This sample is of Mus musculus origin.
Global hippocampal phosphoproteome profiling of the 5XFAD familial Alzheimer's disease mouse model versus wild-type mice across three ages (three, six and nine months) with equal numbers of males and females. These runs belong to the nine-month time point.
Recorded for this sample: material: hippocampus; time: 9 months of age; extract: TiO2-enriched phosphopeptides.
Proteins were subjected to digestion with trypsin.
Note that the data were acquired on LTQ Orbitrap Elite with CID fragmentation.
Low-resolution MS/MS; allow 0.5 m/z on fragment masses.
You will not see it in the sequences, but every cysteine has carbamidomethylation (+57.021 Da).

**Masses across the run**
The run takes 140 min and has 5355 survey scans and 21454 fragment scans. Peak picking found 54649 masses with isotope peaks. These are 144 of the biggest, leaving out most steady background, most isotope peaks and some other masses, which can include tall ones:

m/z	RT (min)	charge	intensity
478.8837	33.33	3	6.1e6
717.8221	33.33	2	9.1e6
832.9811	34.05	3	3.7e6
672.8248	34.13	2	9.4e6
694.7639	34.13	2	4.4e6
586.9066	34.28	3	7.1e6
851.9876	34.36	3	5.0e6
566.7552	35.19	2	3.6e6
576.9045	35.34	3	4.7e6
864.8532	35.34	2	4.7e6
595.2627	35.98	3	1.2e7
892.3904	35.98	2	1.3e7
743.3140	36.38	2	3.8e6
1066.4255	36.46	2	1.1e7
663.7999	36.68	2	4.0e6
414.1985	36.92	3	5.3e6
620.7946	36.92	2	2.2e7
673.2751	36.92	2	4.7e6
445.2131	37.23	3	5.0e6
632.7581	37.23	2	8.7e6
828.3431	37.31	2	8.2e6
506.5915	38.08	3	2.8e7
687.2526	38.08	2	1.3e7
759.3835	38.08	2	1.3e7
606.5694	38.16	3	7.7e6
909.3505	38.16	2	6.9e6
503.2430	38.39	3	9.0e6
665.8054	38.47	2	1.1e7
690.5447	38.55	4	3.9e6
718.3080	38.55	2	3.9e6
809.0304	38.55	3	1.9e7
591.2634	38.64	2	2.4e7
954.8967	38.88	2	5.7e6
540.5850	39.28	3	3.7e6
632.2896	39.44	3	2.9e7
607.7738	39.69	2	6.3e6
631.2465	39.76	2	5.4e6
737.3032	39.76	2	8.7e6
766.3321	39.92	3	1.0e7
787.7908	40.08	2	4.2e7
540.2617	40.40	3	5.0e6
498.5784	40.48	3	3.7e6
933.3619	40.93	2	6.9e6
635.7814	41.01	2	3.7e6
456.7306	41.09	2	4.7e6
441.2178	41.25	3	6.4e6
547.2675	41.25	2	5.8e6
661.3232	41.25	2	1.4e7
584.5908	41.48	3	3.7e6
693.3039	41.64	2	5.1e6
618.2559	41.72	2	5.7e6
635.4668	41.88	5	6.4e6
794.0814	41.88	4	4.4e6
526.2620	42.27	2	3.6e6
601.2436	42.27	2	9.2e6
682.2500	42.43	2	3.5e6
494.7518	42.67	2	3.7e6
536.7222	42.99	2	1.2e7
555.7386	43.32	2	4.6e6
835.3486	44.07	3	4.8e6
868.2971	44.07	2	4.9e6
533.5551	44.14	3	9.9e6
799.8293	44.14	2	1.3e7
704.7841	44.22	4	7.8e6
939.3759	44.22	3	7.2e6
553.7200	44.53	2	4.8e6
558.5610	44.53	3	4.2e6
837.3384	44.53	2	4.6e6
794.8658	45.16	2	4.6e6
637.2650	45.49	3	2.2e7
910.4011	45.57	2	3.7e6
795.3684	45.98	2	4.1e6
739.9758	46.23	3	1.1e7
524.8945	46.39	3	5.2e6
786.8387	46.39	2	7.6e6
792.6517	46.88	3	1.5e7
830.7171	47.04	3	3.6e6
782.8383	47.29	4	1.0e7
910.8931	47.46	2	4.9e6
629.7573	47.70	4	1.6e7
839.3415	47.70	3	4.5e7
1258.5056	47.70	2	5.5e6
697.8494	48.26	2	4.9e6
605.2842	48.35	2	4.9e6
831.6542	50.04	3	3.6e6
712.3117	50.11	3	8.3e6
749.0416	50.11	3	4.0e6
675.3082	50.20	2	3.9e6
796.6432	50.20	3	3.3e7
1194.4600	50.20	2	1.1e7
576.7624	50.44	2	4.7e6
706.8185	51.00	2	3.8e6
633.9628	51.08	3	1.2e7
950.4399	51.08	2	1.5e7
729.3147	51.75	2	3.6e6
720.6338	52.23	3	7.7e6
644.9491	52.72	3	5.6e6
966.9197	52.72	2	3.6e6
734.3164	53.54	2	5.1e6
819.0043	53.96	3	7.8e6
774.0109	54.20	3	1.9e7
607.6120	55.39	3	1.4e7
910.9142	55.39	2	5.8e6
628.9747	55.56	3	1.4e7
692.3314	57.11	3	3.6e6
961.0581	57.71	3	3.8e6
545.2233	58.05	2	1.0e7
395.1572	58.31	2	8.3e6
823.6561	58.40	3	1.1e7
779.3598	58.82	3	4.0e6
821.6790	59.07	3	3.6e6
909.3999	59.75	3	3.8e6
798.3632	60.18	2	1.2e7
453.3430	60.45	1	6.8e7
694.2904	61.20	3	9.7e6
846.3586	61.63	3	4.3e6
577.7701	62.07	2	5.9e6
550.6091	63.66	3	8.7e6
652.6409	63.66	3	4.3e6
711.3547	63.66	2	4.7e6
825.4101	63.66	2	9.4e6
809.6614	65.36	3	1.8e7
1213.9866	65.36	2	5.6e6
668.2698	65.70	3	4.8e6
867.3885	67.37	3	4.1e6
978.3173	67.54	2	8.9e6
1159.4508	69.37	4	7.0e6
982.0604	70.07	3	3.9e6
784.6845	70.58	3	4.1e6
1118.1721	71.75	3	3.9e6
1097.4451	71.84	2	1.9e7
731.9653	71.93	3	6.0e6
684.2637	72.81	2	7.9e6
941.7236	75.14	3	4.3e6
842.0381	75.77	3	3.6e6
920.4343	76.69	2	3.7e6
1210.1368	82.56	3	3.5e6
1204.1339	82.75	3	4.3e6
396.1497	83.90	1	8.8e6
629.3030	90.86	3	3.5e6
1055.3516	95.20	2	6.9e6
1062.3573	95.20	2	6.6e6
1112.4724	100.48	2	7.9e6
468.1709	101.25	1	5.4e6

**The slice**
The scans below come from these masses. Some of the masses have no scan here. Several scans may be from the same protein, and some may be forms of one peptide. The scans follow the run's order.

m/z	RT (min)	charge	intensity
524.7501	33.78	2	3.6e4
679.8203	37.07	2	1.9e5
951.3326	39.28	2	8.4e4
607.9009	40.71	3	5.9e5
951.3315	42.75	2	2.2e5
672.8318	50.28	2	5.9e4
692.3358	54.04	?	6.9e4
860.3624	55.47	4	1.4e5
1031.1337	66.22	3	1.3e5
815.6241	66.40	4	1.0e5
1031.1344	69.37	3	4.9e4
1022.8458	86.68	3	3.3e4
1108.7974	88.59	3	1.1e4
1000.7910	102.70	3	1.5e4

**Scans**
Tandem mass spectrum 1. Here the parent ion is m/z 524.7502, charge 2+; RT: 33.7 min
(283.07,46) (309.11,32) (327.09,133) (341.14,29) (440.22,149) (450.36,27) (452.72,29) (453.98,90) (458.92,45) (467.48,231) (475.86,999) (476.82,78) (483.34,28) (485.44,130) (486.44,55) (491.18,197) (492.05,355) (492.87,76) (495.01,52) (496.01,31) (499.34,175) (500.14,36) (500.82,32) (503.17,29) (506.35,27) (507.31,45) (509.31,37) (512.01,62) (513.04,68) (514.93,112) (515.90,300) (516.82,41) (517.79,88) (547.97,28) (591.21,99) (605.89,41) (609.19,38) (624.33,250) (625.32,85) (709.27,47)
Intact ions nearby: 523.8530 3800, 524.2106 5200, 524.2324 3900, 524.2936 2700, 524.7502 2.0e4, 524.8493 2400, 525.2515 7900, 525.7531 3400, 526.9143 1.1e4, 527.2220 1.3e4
Top candidate: RTS[Phospho]PSPPAR (prob. 80%)
Source protein: Coiled-coil domain-containing protein 177 (Ccdc177, Q3UHB8), if the peptide is right
Fragment assignments: b(3)-H3PO4 (327.09); y(4) (440.22); precursor-H3PO4++ (475.86); y(5)-H2O (509.31); precursor-H2O++ (515.90); b(5)-H2O (591.21); b(5) (609.19); y(6) (624.33); y(6) iso1 (625.32)

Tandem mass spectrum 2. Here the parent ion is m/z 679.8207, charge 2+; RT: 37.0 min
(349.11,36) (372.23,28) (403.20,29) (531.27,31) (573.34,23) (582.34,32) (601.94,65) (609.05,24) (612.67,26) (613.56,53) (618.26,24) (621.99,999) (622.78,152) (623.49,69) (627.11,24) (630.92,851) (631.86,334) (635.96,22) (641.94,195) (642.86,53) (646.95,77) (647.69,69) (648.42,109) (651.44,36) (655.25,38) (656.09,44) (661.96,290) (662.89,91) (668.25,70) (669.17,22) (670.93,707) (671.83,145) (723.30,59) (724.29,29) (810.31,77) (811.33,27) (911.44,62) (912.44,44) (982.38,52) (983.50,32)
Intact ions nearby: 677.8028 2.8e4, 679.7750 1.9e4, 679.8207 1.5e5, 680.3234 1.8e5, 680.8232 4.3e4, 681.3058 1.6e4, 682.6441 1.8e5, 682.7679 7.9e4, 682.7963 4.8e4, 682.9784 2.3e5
Top candidate: VGGYATSPSS[Phospho]PKK (prob. 75%); VGGYATSPS[Phospho]SPKK (prob. 15%)
Same sequence; the site is what is uncertain.
Source protein: Isoform 3 of Echinoderm microtubule-associated protein-like 2 (Eml2, Q7TNG5-3)
Fragment assignments (best match): a(4) (349.11); y(3) (372.23); b(6)-H2O (531.27); y(10)++ (573.34); b(7)-H2O (618.26); precursor-H3PO4++ (630.92); precursor-H2O++ (670.93); y(6) (723.30); y(6) iso1 (724.29); y(7) (810.31); y(7) iso1 (811.33); y(8) (911.44); y(8) iso1 (912.44); y(9) (982.38); y(9) iso1 (983.50)

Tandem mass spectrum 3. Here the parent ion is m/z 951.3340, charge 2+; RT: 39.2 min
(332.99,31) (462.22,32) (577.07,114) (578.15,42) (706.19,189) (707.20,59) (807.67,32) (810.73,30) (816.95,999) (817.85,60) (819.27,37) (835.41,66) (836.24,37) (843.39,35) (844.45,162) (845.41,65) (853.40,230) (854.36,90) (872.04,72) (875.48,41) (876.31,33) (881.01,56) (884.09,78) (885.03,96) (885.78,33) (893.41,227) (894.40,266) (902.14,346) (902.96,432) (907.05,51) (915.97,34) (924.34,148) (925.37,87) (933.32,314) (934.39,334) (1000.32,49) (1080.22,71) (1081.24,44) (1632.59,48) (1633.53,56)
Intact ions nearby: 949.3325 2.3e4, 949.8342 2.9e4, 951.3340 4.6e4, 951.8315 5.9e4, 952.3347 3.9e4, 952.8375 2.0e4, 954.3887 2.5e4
Top candidate: ESS[Phospho]DSTNTT[Phospho]IEDEDAK (prob. 25%); ESSDS[Phospho]TNTT[Phospho]IEDEDAK (prob. 20%); ESSDST[Phospho]NTT[Phospho]IEDEDAK (prob. 10%); ES[Phospho]SDSTNTT[Phospho]IEDEDAK (prob. 5%)
Same sequence; the site is what is uncertain.
Source protein: Calcium/calmodulin-dependent protein kinase type II subunit beta (Camk2b, P28652), if the peptide is right
Fragment assignments (best match): y(3) (332.99); y(4) (462.22); y(5) (577.07); y(5) iso1 (578.15); y(6) (706.19); y(6) iso1 (707.20); y(7) (819.27); y(14)++ (843.39); b(8)-H2O (884.09); b(8)-NH3 (885.03); y(8) (1000.32)

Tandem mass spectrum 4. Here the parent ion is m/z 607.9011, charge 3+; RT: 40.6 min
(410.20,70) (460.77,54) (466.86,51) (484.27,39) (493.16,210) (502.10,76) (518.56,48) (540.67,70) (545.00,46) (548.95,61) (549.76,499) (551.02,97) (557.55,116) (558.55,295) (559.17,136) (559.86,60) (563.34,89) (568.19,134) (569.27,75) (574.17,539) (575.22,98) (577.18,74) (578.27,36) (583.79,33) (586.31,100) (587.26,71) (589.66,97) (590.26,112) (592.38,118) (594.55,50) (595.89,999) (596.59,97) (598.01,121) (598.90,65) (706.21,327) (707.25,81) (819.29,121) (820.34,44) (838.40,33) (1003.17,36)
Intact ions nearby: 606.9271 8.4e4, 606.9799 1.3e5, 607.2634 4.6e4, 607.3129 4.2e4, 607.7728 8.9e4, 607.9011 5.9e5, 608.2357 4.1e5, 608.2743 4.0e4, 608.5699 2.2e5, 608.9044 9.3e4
Top candidate: ESS[Phospho]DSTNTTIEDEDAK (prob. 35%); ES[Phospho]SDSTNTTIEDEDAK (prob. 30%); ESSDS[Phospho]TNTTIEDEDAK (prob. 20%)
Same sequence; the site is what is uncertain.
Source protein: Calcium/calmodulin-dependent protein kinase type II subunit beta (Camk2b, P28652)
Fragment assignments (best match): y(7)++ (410.20); y(8)++ (460.77); b(9)-H2O++ (493.16); b(10)-H2O++ (549.76); b(10)++ (558.55); y(10)++ or b(5)-H2O (568.19); b(11)-H3PO4++ (574.17); y(5) (577.18); y(5) iso1 (578.27); b(5) (586.31); y(6) (706.21); y(6) iso1 (707.25); y(7) (819.29); y(7) iso1 (820.34); b(9) (1003.17)

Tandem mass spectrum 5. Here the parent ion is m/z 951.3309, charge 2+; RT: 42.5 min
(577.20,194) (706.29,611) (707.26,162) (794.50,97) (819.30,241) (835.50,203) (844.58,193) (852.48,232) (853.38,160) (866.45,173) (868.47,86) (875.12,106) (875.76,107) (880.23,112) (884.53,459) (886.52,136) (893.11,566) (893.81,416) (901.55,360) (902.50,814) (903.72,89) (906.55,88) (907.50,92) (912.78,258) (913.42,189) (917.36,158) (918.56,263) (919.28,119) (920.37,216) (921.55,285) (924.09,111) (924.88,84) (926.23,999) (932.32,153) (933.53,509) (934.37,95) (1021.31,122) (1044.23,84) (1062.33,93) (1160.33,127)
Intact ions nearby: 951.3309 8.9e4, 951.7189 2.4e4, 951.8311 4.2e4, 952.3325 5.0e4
Top candidate: ESS[Phospho]DS[Phospho]TNTTIEDEDAK (prob. 25%); ES[Phospho]SDS[Phospho]TNTTIEDEDAK (prob. 20%); ESS[Phospho]DST[Phospho]NTTIEDEDAK (prob. 15%); ESSDS[Phospho]T[Phospho]NTTIEDEDAK (prob. 10%)
Same sequence; the site is what is uncertain.
Source protein: Calcium/calmodulin-dependent protein kinase type II subunit beta (Camk2b, P28652), if the peptide is right
Fragment assignments (best match): y(5) (577.20); y(6) (706.29); y(6) iso1 (707.26); y(7) (819.30); precursor-H3PO4++ (902.50); y(8) (920.37); y(9) (1021.31)

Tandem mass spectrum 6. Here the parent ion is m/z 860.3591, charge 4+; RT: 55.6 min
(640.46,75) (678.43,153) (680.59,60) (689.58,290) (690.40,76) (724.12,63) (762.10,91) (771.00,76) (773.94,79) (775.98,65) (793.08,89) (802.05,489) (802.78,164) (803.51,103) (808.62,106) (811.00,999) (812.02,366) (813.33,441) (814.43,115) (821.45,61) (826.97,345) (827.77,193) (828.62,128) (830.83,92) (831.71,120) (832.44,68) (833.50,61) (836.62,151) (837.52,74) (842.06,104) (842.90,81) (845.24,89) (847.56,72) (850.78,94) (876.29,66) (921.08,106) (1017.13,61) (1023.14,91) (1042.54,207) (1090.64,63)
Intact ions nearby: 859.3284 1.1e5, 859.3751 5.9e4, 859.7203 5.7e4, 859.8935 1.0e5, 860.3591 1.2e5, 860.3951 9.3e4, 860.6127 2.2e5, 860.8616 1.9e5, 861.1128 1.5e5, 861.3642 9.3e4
Top candidate: T[Phospho]EDERITNHEDGS[Phospho]PVNEPNETTPLTEPEK (prob. 40%); TEDERIT[Phospho]NHEDGS[Phospho]PVNEPNETTPLTEPEK (prob. 40%); TEDERITNHEDGS[Phospho]PVNEPNETT[Phospho]PLTEPEK (prob. 5%)
Same sequence; the site is what is uncertain.
Source protein: Neural cell adhesion molecule 2 (Ncam2, O35136), if the peptide is right
Fragment assignments (best match): y(12)++ (678.43); b(13)-H3PO4++ (773.94); y(7) (813.33); y(7) iso1 (814.43); b(15)++ (921.08); b(17)++ (1042.54)

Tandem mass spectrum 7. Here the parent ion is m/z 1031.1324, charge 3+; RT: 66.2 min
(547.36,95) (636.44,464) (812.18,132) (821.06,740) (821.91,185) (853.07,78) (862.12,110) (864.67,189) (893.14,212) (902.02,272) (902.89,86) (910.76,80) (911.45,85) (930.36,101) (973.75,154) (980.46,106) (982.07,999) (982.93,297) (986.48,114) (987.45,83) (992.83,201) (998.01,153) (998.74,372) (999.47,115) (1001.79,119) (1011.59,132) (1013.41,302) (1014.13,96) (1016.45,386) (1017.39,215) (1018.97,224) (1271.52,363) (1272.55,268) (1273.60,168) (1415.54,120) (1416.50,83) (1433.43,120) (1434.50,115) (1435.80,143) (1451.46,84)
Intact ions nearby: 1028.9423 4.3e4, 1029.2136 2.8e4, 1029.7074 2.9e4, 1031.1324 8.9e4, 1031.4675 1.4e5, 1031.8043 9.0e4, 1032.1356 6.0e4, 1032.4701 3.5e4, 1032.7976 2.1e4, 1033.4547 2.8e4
Top candidate: EESLAREDS[Phospho]PLGSPGSQPGTPDEQPVFGK (prob. 70%); EESLAREDSPLGS[Phospho]PGSQPGTPDEQPVFGK (prob. 10%); EES[Phospho]LAREDSPLGSPGSQPGTPDEQPVFGK (prob. 5%)
Same sequence; the site is what is uncertain.
Source protein: Ermin (Ermn, Q5EBJ4)
Fragment assignments (best match): y(5) (547.36); y(12)++ (636.44); y(16)++ (821.06); b(17)-H3PO4++ (862.12); y(17)++ (864.67); y(18)++ (893.14); b(17)-H2O++ (902.02); b(8) (930.36); y(20)++ (998.01); precursor-H3PO4+++ (998.74); b(9)-H3PO4 or y(9)-NH3 (999.47); y(9) (1016.45); y(9) iso1 (1017.39); y(12) (1271.52); y(12) iso1 (1272.55); b(27)-H2O++ (1435.80); b(13) (1451.46)

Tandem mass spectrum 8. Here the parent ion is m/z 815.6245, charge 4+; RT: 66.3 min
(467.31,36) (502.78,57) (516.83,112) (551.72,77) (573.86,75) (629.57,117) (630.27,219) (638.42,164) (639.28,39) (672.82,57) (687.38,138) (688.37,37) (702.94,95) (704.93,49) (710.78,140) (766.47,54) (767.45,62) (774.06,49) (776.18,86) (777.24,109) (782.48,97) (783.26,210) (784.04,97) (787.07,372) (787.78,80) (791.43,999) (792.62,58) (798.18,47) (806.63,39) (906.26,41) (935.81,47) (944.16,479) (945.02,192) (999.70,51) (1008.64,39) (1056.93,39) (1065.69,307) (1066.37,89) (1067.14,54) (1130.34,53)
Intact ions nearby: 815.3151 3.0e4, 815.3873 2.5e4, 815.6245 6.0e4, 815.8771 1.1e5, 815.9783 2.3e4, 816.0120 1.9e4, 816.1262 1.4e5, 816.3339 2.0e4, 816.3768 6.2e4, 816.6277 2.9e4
Top candidate: ITNHEDGS[Phospho]PVNEPNETTPLT[Phospho]EPEKLPLK (prob. 40%); ITNHEDGS[Phospho]PVNEPNETT[Phospho]PLTEPEKLPLK (prob. 35%); ITNHEDGS[Phospho]PVNEPNET[Phospho]TPLTEPEKLPLK (prob. 10%)
Same sequence; the site is what is uncertain.
Source protein: Neural cell adhesion molecule 2 (Ncam2, O35136)
Fragment assignments (best match): b(9)-H3PO4++ (467.31); b(11)-H3PO4++ (573.86); b(12)-H3PO4++ (638.42); y(18)+++ (710.78); b(7) (767.45); y(13)++ (774.06); y(20)+++ (776.18); precursor-H3PO4++++ (791.43); y(7)-H2O (806.63); y(16)++ (944.16); y(17)++ (1008.64); y(18)++ (1065.69); y(19)-H3PO4++ (1066.37); b(10) (1130.34)

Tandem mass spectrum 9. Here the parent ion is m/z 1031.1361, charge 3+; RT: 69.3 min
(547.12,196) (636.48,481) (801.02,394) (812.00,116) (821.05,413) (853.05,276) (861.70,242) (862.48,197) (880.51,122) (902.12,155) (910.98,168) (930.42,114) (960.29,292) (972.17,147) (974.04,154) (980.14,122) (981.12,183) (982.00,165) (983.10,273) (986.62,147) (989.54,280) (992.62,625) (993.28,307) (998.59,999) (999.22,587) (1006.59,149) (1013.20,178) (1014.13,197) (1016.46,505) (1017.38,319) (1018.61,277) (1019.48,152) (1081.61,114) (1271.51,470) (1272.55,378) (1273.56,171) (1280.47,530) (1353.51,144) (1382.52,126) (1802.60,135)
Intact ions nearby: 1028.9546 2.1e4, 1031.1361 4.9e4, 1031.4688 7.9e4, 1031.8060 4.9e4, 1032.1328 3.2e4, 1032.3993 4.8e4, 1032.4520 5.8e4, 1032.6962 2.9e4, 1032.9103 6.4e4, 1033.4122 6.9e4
Top candidate: EESLAREDSPLGS[Phospho]PGSQPGTPDEQPVFGK (prob. 55%); EESLAREDS[Phospho]PLGSPGSQPGTPDEQPVFGK (prob. 35%)
Same sequence; the site is what is uncertain.
Source protein: Ermin (Ermn, Q5EBJ4)
Fragment assignments (best match): y(5) (547.12); y(12)++ (636.48); y(16)-H2O++ (812.00); y(16)++ (821.05); b(17)-H3PO4++ (861.70); b(17)++ (910.98); b(8) (930.42); y(19)++ or b(20)-H3PO4++ (989.54); precursor-H3PO4+++ (998.59); y(9) (1016.46); y(21)++ (1081.61); y(12) (1271.51); y(12) iso1 (1272.55); b(13)-H3PO4 (1353.51); y(13)-NH3 (1382.52); b(17)-H2O (1802.60)

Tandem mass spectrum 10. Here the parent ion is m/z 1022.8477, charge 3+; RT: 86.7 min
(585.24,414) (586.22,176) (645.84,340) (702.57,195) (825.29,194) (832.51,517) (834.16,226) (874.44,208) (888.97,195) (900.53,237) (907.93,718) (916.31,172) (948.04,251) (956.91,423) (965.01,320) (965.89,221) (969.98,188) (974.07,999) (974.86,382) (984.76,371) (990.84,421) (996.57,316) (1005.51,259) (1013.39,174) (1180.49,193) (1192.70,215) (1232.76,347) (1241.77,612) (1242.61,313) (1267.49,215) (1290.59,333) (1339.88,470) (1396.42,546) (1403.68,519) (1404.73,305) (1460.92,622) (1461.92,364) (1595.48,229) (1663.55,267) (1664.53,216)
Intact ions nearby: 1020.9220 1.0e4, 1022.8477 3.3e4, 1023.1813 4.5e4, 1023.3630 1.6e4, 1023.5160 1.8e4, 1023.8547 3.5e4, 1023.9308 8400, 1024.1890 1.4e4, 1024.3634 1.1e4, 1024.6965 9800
Top candidate: ASALSEHISPVVVIPAEVSS[Phospho]PDSEPVLEK (prob. 80%); ASALSEHISPVVVIPAEVS[Phospho]SPDSEPVLEK (prob. 10%)
Same sequence; the site is what is uncertain.
Source protein: Huntingtin-interacting protein 1 (Hip1, Q8VD75)
Fragment assignments (best match): y(5) (585.24); y(5) iso1 (586.22); b(13)++ (645.84); b(14)++ (702.57); y(15)++ (832.51); y(16)++ (888.97); b(18)++ (900.53); y(8) (916.31); y(9) (1013.39); y(10) (1180.49); b(24)-H3PO4++ (1192.70); b(24)-H2O++ (1232.76); b(24)++ (1241.77); y(11) (1267.49); b(13) or b(26)-H3PO4++ (1290.59); b(26)++ (1339.88); b(27)++ (1396.42); b(14) (1403.68); b(14) iso1 (1404.73); b(28)++ (1460.92); y(15) (1663.55); y(15) iso1 (1664.53)

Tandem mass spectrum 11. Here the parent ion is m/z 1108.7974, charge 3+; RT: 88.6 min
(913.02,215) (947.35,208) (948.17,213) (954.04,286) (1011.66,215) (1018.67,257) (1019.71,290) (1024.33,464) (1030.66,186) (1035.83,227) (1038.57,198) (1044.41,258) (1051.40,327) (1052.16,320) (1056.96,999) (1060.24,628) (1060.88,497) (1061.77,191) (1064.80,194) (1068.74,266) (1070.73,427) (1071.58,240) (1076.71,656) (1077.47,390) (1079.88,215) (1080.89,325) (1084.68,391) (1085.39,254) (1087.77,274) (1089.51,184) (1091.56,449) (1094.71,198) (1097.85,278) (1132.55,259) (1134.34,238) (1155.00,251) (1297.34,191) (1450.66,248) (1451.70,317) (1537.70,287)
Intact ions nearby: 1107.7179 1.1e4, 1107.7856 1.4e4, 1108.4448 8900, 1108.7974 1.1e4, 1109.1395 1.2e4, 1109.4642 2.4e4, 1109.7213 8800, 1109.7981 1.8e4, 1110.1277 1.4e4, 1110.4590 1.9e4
Top candidate: no reliable match

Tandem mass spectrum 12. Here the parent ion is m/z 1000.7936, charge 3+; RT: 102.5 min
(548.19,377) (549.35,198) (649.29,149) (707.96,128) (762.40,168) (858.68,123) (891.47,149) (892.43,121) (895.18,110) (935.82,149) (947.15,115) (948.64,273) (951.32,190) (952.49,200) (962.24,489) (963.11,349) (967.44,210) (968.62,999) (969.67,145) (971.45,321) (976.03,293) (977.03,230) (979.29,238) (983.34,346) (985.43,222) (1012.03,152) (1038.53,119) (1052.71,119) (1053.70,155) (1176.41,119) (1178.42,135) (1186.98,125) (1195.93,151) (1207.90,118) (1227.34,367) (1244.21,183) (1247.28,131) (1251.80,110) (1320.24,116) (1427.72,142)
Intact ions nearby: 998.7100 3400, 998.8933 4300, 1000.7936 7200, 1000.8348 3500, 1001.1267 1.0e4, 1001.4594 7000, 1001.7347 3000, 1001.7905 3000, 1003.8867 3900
Top candidate: DSELS[Phospho]PPTSAPSLVSFDDLAELTGQDTK (prob. 35%); DSELSPPTS[Phospho]APSLVSFDDLAELTGQDTK (prob. 20%); DSELSPPTSAPS[Phospho]LVSFDDLAELTGQDTK (prob. 10%); DSELSPPTSAPSLVS[Phospho]FDDLAELTGQDTK (prob. 10%)
Same sequence; the site is what is uncertain.
Source protein: TNFAIP3-interacting protein 1 (Tnip1, Q9WUU8), if the peptide is right
Fragment assignments (best match): y(5) (548.19); y(6) (649.29); y(7) (762.40); y(8) (891.47); b(10)-H3PO4 (967.44); b(19)-H3PO4++ (971.45); y(20)-H2O++ (1038.53); b(22)++ (1176.41); b(23)++ (1227.34); b(27)++ (1427.72)

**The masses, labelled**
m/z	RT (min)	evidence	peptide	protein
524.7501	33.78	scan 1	RTS[Phospho]PSPPAR (uncertain)	Ccdc177, if the peptide is right
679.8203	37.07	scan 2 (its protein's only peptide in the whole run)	VGGYATSPSS[Phospho]PKK (site uncertain)	Eml2 (rests on one peptide)
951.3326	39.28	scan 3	ESS[Phospho]DSTNTT[Phospho]IEDEDAK (only a guess)	Camk2b, if the peptide is right
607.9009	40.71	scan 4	ESS[Phospho]DSTNTTIEDEDAK (site uncertain)	Camk2b
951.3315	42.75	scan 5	ESS[Phospho]DS[Phospho]TNTTIEDEDAK (only a guess)	Camk2b, if the peptide is right
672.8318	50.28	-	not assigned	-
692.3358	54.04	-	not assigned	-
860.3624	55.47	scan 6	T[Phospho]EDERITNHEDGS[Phospho]PVNEPNETTPLTEPEK (only a guess)	Ncam2, if the peptide is right
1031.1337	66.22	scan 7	EESLAREDS[Phospho]PLGSPGSQPGTPDEQPVFGK (site uncertain)	Ermn
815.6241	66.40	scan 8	ITNHEDGS[Phospho]PVNEPNETTPLT[Phospho]EPEKLPLK (site uncertain)	Ncam2
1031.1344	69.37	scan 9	EESLAREDSPLGS[Phospho]PGSQPGTPDEQPVFGK (site uncertain)	Ermn
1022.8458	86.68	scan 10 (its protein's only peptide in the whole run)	ASALSEHISPVVVIPAEVSS[Phospho]PDSEPVLEK (site uncertain)	Hip1 (rests on one peptide)
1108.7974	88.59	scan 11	not assigned	-
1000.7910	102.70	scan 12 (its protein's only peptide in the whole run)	DSELS[Phospho]PPTSAPSLVSFDDLAELTGQDTK (only a guess)	Tnip1, if the peptide is right (rests on one peptide)